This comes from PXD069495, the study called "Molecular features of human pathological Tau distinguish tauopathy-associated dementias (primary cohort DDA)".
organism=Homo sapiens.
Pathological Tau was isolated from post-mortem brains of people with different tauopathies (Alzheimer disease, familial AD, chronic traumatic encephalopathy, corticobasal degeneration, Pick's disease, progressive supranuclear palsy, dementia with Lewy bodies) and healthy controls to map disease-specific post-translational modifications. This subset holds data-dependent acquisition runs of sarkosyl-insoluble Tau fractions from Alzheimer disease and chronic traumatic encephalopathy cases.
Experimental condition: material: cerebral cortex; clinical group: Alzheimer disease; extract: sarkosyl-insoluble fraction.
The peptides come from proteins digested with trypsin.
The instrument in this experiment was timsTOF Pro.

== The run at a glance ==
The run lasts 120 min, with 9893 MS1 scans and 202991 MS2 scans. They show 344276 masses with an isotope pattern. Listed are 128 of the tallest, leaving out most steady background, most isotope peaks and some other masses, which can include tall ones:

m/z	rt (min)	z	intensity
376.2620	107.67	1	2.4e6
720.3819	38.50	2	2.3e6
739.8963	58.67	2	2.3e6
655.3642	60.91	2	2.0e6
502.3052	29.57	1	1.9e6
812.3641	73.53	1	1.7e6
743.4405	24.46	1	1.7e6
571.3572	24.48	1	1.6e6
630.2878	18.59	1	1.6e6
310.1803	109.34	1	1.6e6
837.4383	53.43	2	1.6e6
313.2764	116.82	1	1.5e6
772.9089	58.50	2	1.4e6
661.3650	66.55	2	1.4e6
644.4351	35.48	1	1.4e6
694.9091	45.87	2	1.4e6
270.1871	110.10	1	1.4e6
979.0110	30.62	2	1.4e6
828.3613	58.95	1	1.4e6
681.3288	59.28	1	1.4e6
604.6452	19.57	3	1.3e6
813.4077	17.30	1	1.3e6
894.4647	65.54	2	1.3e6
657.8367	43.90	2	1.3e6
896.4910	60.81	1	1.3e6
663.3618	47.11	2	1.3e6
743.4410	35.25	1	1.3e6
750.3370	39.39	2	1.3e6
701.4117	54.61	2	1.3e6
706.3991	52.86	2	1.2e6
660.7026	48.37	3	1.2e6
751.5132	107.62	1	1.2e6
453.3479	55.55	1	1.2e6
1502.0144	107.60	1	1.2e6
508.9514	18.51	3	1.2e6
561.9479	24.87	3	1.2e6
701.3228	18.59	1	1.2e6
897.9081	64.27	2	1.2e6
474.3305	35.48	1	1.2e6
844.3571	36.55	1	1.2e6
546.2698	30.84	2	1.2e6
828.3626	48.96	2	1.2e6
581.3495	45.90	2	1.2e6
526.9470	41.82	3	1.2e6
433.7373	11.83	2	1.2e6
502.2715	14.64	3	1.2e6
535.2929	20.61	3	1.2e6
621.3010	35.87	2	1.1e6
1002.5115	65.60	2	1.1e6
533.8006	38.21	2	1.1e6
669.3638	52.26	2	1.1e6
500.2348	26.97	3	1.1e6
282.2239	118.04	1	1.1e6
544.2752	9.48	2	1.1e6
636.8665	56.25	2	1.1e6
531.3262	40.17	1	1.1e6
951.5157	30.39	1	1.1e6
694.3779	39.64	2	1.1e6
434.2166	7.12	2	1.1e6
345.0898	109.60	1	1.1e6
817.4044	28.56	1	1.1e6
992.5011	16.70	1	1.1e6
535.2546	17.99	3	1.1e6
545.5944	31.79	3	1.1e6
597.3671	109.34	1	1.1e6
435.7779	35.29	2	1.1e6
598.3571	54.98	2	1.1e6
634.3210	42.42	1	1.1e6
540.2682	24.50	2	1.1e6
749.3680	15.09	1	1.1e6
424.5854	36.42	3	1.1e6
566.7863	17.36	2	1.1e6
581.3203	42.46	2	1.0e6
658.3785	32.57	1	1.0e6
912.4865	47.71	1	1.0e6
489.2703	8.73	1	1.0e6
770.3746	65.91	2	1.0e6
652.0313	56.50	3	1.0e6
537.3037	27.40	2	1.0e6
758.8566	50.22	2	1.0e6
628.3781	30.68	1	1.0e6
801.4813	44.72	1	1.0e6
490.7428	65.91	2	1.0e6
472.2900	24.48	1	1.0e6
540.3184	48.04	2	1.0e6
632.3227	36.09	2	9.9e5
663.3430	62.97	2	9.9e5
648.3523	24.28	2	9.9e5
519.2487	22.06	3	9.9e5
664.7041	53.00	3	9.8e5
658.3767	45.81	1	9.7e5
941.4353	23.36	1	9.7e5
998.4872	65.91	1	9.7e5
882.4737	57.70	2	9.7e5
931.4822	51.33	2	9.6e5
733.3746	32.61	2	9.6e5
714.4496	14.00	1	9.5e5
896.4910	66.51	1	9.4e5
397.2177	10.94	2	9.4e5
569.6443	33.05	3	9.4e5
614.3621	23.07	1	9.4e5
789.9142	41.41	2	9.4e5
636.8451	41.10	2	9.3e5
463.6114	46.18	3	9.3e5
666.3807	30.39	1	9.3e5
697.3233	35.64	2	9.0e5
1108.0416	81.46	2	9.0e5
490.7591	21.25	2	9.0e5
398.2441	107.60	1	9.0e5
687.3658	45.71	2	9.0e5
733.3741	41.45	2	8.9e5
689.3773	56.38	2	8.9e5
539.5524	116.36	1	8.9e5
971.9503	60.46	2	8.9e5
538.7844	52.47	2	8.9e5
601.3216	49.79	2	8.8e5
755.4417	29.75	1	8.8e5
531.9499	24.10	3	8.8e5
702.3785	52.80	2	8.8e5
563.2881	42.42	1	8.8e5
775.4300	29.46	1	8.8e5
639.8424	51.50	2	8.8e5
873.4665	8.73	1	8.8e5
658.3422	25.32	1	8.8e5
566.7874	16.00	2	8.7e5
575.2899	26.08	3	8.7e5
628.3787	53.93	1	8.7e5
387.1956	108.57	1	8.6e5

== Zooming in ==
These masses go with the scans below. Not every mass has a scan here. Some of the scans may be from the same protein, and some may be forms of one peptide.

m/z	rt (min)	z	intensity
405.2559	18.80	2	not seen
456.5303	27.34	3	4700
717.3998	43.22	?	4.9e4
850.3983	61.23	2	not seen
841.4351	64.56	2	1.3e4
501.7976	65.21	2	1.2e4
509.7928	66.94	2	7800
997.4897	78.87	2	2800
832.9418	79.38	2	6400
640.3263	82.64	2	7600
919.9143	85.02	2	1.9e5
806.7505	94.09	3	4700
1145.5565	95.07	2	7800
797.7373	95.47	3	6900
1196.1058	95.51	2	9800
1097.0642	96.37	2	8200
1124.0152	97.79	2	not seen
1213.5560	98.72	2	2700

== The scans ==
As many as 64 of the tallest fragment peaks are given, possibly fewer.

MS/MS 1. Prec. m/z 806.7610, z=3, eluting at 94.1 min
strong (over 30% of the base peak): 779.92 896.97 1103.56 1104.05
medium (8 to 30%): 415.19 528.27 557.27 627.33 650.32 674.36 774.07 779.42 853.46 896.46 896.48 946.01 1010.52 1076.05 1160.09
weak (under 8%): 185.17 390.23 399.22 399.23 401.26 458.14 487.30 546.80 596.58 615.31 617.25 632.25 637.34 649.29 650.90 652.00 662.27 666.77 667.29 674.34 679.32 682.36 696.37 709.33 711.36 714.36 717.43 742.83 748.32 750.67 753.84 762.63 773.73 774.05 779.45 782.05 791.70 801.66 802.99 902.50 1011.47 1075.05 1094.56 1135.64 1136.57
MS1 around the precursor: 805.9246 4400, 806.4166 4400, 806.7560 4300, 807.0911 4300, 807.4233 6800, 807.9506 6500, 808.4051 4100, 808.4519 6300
Top candidate: VLGEEVSFPLTGC[Propionamide]LGQVVEDKK
Estimated confidence: near certain, 99%
Source protein: cGMP-dependent 3',5'-cyclic phosphodiesterase (PDE2A, O00408)
Identified fragments: 390.23 y3+, 399.22 b4+, 415.19 GEEV internal, 528.27 b5+, 615.31 y11-NH3++, 627.33 b6+, 674.34 y12++, 696.37 b7-H2O+, 714.36 b7+, 717.43 y6+, 773.73 y21+++, 779.42 y14++, 779.92 y14++ 13C, 896.48 y16++, 902.50 y8+, 946.01 y17++, 1010.52 y18++, 1075.05 y19++, 1094.56 y20-H2O++, 1103.56 y20++, 1104.05 y20++ 13C, 1136.57 b21++, 1160.09 y21++

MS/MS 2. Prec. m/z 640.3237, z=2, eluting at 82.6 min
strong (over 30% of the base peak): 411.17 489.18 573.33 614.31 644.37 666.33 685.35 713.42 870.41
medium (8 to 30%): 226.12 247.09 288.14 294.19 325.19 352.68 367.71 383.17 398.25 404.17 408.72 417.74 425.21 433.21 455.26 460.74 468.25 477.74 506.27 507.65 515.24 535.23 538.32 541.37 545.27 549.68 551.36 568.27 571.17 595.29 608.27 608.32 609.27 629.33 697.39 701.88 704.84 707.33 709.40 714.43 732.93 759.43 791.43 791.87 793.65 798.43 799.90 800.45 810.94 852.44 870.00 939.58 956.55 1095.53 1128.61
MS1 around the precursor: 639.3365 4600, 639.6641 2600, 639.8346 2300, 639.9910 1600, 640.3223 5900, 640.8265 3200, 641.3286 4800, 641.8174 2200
Top candidate: ATDQVVALAC[Propionamide]AF
Estimated confidence: likely, 70%
Close rivals: another sequence or form (long shot, 30%)
Source protein: cGMP-dependent 3',5'-cyclic phosphodiesterase (PDE2A, O00408), if the peptide is right
Identified fragments: 411.17 y3+, 515.24 b5+, 595.29 y5+, 614.31 b6+, 666.33 y6+, 685.35 b7+, 798.43 b8+, 852.44 b9-NH3+

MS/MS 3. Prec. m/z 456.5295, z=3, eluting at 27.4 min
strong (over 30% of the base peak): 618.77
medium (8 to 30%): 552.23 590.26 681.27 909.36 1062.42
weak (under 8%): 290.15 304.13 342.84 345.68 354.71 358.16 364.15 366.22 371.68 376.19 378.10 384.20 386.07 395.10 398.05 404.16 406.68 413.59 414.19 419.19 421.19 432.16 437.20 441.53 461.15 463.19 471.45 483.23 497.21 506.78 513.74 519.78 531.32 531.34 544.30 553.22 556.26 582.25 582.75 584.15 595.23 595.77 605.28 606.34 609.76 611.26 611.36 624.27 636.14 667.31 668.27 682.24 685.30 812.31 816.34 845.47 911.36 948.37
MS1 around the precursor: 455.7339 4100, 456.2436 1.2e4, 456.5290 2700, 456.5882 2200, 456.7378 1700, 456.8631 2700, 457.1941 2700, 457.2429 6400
Top candidate: MGNRPMEMMDR
Estimated confidence: near certain, 99%
Source protein: cGMP-dependent 3',5'-cyclic phosphodiesterase (PDE2A, O00408)
Identified fragments: 290.15 y2+, 404.16 y3-NH3+, 421.19 y3+, 552.23 y4+, 556.26 b5+, 590.26 y9++, 609.76 y10-H2O++, 618.77 y10++, 681.27 y5+, 812.31 y6+, 816.34 b7+, 909.36 y7+

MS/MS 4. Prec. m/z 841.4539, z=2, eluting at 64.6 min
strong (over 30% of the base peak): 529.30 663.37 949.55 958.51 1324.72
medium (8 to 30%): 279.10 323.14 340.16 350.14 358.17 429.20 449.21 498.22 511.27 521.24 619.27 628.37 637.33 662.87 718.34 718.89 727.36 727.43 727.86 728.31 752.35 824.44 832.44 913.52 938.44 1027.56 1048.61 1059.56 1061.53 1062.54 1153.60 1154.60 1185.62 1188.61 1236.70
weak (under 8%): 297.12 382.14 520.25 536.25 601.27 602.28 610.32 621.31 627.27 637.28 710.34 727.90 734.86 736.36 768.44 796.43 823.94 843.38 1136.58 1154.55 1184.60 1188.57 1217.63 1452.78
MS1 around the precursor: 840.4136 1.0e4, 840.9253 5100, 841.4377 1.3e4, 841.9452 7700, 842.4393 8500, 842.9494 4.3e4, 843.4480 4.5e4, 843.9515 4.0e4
Top candidate: QTQPTVNWVVPVADK
Estimated confidence: near certain, 99%
Source protein: Epidermal growth factor receptor substrate 15-like 1 (EPS15L1, Q9UBC2)
Identified fragments: 340.16 b3-H2O+, 358.17 b3+, 529.30 y5+, 628.37 y6+, 637.33 b6-H2O+, 662.87 y12++, 663.37 y12++ 13C, 727.43 y7+, 752.35 b7-NH3+, 832.44 precursor-H2O++, 913.52 y8+, 938.44 b8-NH3+, 1027.56 y9+, 1136.58 b10-NH3+, 1153.60 b10+, 1154.60 b10+ 13C, 1324.72 y12+, 1452.78 y13+

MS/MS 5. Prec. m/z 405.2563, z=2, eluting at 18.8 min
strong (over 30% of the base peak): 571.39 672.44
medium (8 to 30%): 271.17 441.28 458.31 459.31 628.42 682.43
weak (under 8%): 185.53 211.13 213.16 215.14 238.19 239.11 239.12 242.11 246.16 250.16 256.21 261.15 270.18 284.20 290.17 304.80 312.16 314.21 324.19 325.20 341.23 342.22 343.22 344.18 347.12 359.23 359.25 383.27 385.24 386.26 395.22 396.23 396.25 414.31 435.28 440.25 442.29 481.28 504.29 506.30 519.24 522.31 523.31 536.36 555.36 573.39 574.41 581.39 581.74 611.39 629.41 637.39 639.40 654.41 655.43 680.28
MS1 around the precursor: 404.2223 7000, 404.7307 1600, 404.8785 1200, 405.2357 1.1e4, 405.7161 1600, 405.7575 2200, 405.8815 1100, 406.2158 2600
Top candidate: HTLVALR
Estimated confidence: very likely, 95%
Source protein: cGMP-dependent 3',5'-cyclic phosphodiesterase (PDE2A, O00408)
Identified fragments: 213.16 LV internal, 215.14 TL internal, 239.11 b2+, 271.17 y2-NH3+, 314.21 TLV internal, 341.23 y3-H2O+, 342.22 y3-NH3+, 396.25 precursor-H2O++, 441.28 y4-NH3+, 458.31 y4+, 504.29 b5-H2O+, 522.31 b5+, 571.39 y5+, 672.44 y6+

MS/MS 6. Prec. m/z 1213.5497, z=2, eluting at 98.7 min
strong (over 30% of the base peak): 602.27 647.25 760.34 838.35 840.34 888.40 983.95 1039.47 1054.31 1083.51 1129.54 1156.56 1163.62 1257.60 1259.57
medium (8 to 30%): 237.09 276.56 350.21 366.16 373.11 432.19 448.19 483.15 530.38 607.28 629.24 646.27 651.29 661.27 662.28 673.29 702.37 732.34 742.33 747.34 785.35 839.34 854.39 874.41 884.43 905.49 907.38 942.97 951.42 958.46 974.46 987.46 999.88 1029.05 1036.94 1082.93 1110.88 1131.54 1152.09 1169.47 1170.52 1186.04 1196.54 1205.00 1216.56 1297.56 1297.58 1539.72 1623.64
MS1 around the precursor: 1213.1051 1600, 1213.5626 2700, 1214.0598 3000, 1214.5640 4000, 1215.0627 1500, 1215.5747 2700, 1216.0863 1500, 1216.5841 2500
Top candidate: DLTSEDVQQLQSMLGC[Propionamide]ELQAM[Oxidation]
Estimated confidence: very likely, 85%
Close rivals: another sequence or form (long shot, 15%)
Source protein: cGMP-dependent 3',5'-cyclic phosphodiesterase (PDE2A, O00408)
Identified fragments: 237.09 y2+, 607.28 y5+, 661.27 b6+, 732.34 a7+, 742.33 b7-H2O+, 760.34 b7+, 838.35 y7+, 888.40 b8+, 951.42 y8+, 1129.54 b10+, 1257.60 b11+, 1297.56 y11+

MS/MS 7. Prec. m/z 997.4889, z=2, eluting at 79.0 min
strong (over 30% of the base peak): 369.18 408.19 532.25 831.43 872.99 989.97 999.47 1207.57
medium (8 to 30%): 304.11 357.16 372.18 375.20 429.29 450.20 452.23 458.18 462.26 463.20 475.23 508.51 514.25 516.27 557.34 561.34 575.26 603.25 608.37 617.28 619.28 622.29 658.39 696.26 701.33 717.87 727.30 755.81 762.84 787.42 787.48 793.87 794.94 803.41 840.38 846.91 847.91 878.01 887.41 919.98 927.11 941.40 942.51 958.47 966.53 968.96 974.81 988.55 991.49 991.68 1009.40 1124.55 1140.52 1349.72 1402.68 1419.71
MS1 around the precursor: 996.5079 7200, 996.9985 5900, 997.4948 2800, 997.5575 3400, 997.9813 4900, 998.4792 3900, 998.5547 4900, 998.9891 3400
Top candidate: C[Propionamide]C[Propionamide]LLLVSEDNLQLSC[Propionamide]K
Estimated confidence: very likely, 90%
Source protein: cGMP-dependent 3',5'-cyclic phosphodiesterase (PDE2A, O00408)
Identified fragments: 408.19 y3+, 787.42 b6+, 991.49 y8+, 1207.57 y10+, 1402.68 y12-NH3+, 1419.71 y12+

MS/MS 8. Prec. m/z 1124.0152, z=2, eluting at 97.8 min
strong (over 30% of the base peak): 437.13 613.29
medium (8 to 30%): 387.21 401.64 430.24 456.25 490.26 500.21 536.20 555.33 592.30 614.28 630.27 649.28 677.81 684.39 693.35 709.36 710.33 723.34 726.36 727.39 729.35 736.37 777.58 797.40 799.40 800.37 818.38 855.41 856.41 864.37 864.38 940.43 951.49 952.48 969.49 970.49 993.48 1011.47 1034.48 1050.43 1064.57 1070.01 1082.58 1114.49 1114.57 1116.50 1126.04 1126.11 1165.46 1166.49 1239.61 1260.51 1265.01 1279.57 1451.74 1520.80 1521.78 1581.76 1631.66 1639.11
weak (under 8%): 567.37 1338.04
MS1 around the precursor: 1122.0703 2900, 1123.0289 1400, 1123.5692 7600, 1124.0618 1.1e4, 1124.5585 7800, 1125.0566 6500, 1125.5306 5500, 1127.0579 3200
Top candidate: VETVYTYLLDGESQLVC[Propionamide]ED
Estimated confidence: very likely, 90%
Source protein: cGMP-dependent 3',5'-cyclic phosphodiesterase (PDE2A, O00408)
Identified fragments: 437.13 y3+, 536.20 y4+, 592.30 b5+, 649.28 y5+, 693.35 b6+, 856.41 b7+, 864.38 y7+, 951.49 b8-H2O+, 952.48 b8-H2O+ 13C, 969.49 b8+, 970.49 b8+ 13C, 1050.43 y9+, 1064.57 b9-H2O+, 1082.58 b9+, 1165.46 y10+, 1581.76 b14-NH3+

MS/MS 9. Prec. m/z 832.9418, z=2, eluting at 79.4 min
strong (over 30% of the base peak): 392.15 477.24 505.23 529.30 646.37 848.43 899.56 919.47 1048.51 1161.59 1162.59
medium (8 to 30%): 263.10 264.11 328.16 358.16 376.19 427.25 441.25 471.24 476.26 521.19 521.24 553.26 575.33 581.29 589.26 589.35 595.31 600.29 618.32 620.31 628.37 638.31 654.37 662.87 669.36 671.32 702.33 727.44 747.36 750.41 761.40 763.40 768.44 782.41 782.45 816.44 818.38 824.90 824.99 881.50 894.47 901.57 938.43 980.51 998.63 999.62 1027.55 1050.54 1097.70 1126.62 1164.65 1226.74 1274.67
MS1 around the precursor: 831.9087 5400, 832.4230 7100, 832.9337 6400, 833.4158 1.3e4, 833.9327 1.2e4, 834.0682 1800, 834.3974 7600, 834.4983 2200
Compared with scan 4, this peptide measures about 17.02 Da lighter. The peaks in common include that scan's y5+, y6+, y7+, y9+ and y12++.
Top candidate: [Gln->pyro-Glu]-QTQPTVNWVVPVADK
Estimated confidence: very likely, 90%
Source protein: Epidermal growth factor receptor substrate 15-like 1 (EPS15L1, Q9UBC2)
Identified fragments: 521.24 b5-H2O+, 529.30 y5+, 620.31 b6-H2O+, 628.37 y6+, 638.31 b6+, 654.37 y12-NH3++, 662.87 y12++, 727.44 y7+, 938.43 b8+, 1027.55 y9+, 1126.62 y10+
Probable co-eluting peptide: FDEILEASDGIMVAR, 2+, precursor 833.41. Ions: 263.10 b2+, 392.15 b3+, 476.26 y4+, 505.23 b4+, 589.35 y5+, 646.37 y6+, 747.36 b6+, 761.40 y7+, 848.43 y8+, 919.47 y9+, 1048.51 y10+, 1161.59 y11+, 1274.67 y12+

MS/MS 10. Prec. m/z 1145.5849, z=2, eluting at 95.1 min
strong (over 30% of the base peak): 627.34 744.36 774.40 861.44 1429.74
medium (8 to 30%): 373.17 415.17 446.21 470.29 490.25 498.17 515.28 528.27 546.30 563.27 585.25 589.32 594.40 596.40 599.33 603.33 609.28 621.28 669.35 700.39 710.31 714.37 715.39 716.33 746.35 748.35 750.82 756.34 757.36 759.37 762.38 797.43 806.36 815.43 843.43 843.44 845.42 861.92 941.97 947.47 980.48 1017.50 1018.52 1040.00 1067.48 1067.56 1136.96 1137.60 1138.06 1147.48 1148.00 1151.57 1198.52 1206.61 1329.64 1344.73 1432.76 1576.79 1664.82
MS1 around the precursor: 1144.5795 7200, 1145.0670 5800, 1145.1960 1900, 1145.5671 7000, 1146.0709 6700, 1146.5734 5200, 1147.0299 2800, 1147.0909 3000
Compared with scan 1, this peptide measures about 128.11 Da lighter. The peaks in common include that scan's b5+, b6+ and b7+. Moved by the same mass: that scan's y6+ to 589.32 (y5+ here), y8+ to 774.40 (y7+ here).
Top candidate: VLGEEVSFPLTGC[Propionamide]LGQVVEDK
Estimated confidence: very likely, 90%
Source protein: cGMP-dependent 3',5'-cyclic phosphodiesterase (PDE2A, O00408)
Identified fragments: 373.17 y3-H2O+, 446.21 LTGC[Propionamide] internal, 490.25 y4+, 528.27 b5+, 589.32 y5+, 627.34 b6+, 714.37 b7+, 774.40 y7+, 843.43 b8-H2O+, 861.44 b8+, 1429.74 y13+, 1576.79 y14+

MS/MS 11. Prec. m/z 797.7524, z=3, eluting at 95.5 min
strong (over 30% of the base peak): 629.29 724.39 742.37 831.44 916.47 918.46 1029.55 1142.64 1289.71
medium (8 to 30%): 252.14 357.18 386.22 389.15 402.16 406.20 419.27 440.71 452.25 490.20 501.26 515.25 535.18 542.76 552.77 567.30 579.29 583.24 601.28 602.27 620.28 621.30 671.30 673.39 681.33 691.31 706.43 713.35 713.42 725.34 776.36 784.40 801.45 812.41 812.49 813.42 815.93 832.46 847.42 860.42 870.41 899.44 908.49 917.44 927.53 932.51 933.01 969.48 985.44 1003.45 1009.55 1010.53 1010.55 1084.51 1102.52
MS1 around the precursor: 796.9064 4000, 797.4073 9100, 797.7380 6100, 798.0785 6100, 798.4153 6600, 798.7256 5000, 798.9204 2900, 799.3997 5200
Top candidate: NLSNAEIC[Propionamide]SVFLLDQNELVAK
Estimated confidence: very likely, 90%
Source protein: cGMP-dependent 3',5'-cyclic phosphodiesterase (PDE2A, O00408)
Identified fragments: 357.18 LDQ internal, 402.16 SNAE internal, 629.29 b6+, 673.39 y6+, 725.34 b7-NH3+, 742.37 b7+, 801.45 y7+, 899.44 y8-NH3+, 916.47 y8+, 985.44 b9-H2O+, 1003.45 b9+, 1029.55 y9+, 1084.51 b10-H2O+, 1102.52 b10+, 1142.64 y10+, 1289.71 y11+

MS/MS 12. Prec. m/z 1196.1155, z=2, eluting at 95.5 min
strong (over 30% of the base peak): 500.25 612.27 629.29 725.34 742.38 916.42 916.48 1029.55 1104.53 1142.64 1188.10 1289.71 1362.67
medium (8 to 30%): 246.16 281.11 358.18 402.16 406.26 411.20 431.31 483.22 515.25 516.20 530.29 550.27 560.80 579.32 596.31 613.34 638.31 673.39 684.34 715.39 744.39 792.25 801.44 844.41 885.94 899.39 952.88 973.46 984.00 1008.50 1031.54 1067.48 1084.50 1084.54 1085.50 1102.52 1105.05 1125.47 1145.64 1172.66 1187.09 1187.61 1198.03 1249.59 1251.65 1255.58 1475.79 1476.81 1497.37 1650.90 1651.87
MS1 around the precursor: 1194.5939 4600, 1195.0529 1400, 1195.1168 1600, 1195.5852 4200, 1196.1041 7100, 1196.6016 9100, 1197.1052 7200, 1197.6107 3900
Same neutral mass as scan 11, in a different charge state and at about the same time. Recurring here: that scan's b7+, b10+, y6+, y7+, y8+, y9+, y10+ and y11+.
Top candidate: NLSNAEIC[Propionamide]SVFLLDQNELVAK
Estimated confidence: near certain, 99%
Source protein: cGMP-dependent 3',5'-cyclic phosphodiesterase (PDE2A, O00408)
Identified fragments: 402.16 SNAE internal, 411.20 b4-H2O+, 483.22 b5-NH3+, 500.25 b5+, 612.27 b6-NH3+, 629.29 b6+, 673.39 y6+, 725.34 b7-NH3+, 742.38 b7+, 801.44 y7+, 899.39 b8-NH3+, 916.42 b8+, 916.48 y8+, 1029.55 y9+, 1084.50 b10-H2O+, 1085.50 b10-NH3+, 1102.52 b10+, 1142.64 y10+, 1187.09 precursor-H2O++, 1187.61 precursor-NH3++, 1249.59 b11+, 1289.71 y11+, 1362.67 b12+, 1475.79 y13+

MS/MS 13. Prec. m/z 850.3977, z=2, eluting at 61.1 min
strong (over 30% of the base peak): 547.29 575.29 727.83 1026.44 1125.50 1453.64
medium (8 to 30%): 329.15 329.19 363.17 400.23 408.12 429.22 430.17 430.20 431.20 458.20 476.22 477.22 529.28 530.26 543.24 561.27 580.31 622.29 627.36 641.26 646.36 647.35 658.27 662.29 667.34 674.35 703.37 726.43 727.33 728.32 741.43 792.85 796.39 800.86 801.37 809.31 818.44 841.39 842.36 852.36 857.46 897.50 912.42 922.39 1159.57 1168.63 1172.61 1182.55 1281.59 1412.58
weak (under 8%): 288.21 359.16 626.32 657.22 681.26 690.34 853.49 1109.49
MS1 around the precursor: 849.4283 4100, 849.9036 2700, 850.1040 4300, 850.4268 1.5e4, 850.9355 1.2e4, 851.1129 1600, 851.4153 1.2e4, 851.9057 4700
Top candidate: VFDGGVVDDESYEIR
Estimated confidence: near certain, 99%
Source protein: cGMP-dependent 3',5'-cyclic phosphodiesterase (PDE2A, O00408)
Identified fragments: 288.21 y2+, 329.15 DGGV internal, 458.20 b5-H2O+, 476.22 b5+, 547.29 a6+, 575.29 b6+, 580.31 y4+, 646.36 a7+, 667.34 y5+, 674.35 b7+, 727.33 y13++, 727.83 y13++ 13C, 796.39 y6+, 800.86 y14++, 841.39 precursor-H2O++, 1026.44 y8+, 1125.50 y9+, 1281.59 y11+, 1412.58 b13+, 1453.64 y13+
Probable co-eluting peptide: SYVSSGEMMVGGLAPGR, 2+, precursor 849.40. Ions: 329.19 y3+, 400.23 y4+, 627.36 y7+, 726.43 y8+

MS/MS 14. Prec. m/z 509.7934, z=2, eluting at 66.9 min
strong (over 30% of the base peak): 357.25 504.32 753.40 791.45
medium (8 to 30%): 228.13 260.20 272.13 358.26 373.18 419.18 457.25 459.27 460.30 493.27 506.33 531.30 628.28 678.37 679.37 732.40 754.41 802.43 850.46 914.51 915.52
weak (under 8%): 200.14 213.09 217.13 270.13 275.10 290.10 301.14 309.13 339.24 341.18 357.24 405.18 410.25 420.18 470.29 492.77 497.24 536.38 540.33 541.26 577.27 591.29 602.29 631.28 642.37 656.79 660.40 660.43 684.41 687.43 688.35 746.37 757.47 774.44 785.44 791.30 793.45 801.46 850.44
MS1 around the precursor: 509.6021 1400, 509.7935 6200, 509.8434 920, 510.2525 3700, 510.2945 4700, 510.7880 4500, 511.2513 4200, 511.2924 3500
Top candidate: NILC[Propionamide]FPIK
Estimated confidence: near certain, 98%
Source protein: cGMP-dependent 3',5'-cyclic phosphodiesterase (PDE2A, O00408)
Identified fragments: 200.14 a2+, 228.13 b2+, 260.20 y2+, 339.24 y3-H2O+, 357.25 y3+, 504.32 y4+, 678.37 y5+, 791.45 y6+

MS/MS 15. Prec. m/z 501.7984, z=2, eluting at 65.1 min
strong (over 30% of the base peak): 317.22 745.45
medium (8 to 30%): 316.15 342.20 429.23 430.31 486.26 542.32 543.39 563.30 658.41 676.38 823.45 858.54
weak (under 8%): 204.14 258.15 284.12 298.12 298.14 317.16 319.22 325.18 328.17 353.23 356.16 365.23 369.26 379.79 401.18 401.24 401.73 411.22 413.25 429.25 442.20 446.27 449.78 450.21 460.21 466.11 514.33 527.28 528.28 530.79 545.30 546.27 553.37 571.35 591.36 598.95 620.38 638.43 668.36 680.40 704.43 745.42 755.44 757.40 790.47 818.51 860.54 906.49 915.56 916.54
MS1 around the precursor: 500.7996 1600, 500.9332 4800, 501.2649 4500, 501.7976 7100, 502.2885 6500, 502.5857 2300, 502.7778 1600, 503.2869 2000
Top candidate: SGLSDIILGK
Estimated confidence: near certain, 99%
Source protein: Epidermal growth factor receptor substrate 15-like 1 (EPS15L1, Q9UBC2)
Identified fragments: 204.14 y2+, 258.15 b3+, 298.14 LSD-H2O internal, 316.15 LSD internal, 317.22 y3+, 342.20 DII internal, 430.31 y4+, 442.20 b5-H2O+, 460.21 b5+, 543.39 y5+, 658.41 y6+, 668.36 b7-H2O+, 745.45 y7+, 858.54 y8+, 915.56 y9+

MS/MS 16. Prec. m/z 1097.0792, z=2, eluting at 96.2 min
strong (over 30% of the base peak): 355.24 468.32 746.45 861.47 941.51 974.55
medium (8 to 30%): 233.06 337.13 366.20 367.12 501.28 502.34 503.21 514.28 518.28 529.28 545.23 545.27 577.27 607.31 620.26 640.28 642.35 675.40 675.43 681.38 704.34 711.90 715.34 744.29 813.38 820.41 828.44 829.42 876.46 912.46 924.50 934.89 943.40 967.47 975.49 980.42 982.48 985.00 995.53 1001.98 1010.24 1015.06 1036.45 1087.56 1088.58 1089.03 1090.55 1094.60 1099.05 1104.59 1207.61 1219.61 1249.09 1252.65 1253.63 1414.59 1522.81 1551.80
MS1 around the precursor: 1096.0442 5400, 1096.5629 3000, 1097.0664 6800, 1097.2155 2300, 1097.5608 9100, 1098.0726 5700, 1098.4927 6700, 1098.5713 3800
Top candidate: ILQLC[Propionamide]GELYDLDASSLQLK
Estimated confidence: near certain, 99%
Source protein: cGMP-dependent 3',5'-cyclic phosphodiesterase (PDE2A, O00408)
Identified fragments: 355.24 b3+, 468.32 b4+, 675.40 y6+, 681.38 b6-H2O+, 746.45 y7+, 828.44 b7+, 861.47 y8+, 924.50 b8-NH3+, 941.51 b8+, 974.55 y9+, 975.49 y17-NH3++, 1087.56 b9-NH3+, 1088.58 precursor-NH3++, 1104.59 b9+, 1219.61 b10+, 1252.65 y11+, 1551.80 y14+

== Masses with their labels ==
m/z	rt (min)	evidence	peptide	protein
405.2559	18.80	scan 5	HTLVALR	PDE2A
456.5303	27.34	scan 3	MGNRPMEMMDR	PDE2A
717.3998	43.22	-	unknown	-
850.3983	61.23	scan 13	VFDGGVVDDESYEIR	PDE2A
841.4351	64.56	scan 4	QTQPTVNWVVPVADK	EPS15L1
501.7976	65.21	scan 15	SGLSDIILGK	EPS15L1
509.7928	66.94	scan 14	NILC[Propionamide]FPIK	PDE2A
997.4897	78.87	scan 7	C[Propionamide]C[Propionamide]LLLVSEDNLQLSC[Propionamide]K	PDE2A
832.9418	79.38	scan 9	[Gln->pyro-Glu]-QTQPTVNWVVPVADK	EPS15L1
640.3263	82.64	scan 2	ATDQVVALAC[Propionamide]AF (uncertain)	PDE2A, if the peptide is right
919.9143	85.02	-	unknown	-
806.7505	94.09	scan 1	VLGEEVSFPLTGC[Propionamide]LGQVVEDKK	PDE2A
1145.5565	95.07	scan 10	VLGEEVSFPLTGC[Propionamide]LGQVVEDK	PDE2A
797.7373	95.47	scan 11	NLSNAEIC[Propionamide]SVFLLDQNELVAK	PDE2A
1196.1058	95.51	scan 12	NLSNAEIC[Propionamide]SVFLLDQNELVAK	PDE2A
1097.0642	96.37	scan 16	ILQLC[Propionamide]GELYDLDASSLQLK	PDE2A
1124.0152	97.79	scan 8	VETVYTYLLDGESQLVC[Propionamide]ED	PDE2A
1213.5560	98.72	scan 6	DLTSEDVQQLQSMLGC[Propionamide]ELQAM[Oxidation]	PDE2A

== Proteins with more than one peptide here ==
- Scans 1, 3, 5, 6, 7, 8, 10, 11, 12, 13, 14 and 16: 11 peptides of cGMP-dependent 3',5'-cyclic phosphodiesterase (PDE2A, O00408). These scans cover residues 78-96, 183-189, 230-248, 262-277, 283-304, 310-330, 423-458, 501-508 and 840-850 of its 941 residues. Scan 2 may belong here too.
- Scans 4, 9 and 15: 2 peptides of Epidermal growth factor receptor substrate 15-like 1 (EPS15L1, Q9UBC2). These scans cover residues 46-55 and 262-276 of its 864 residues.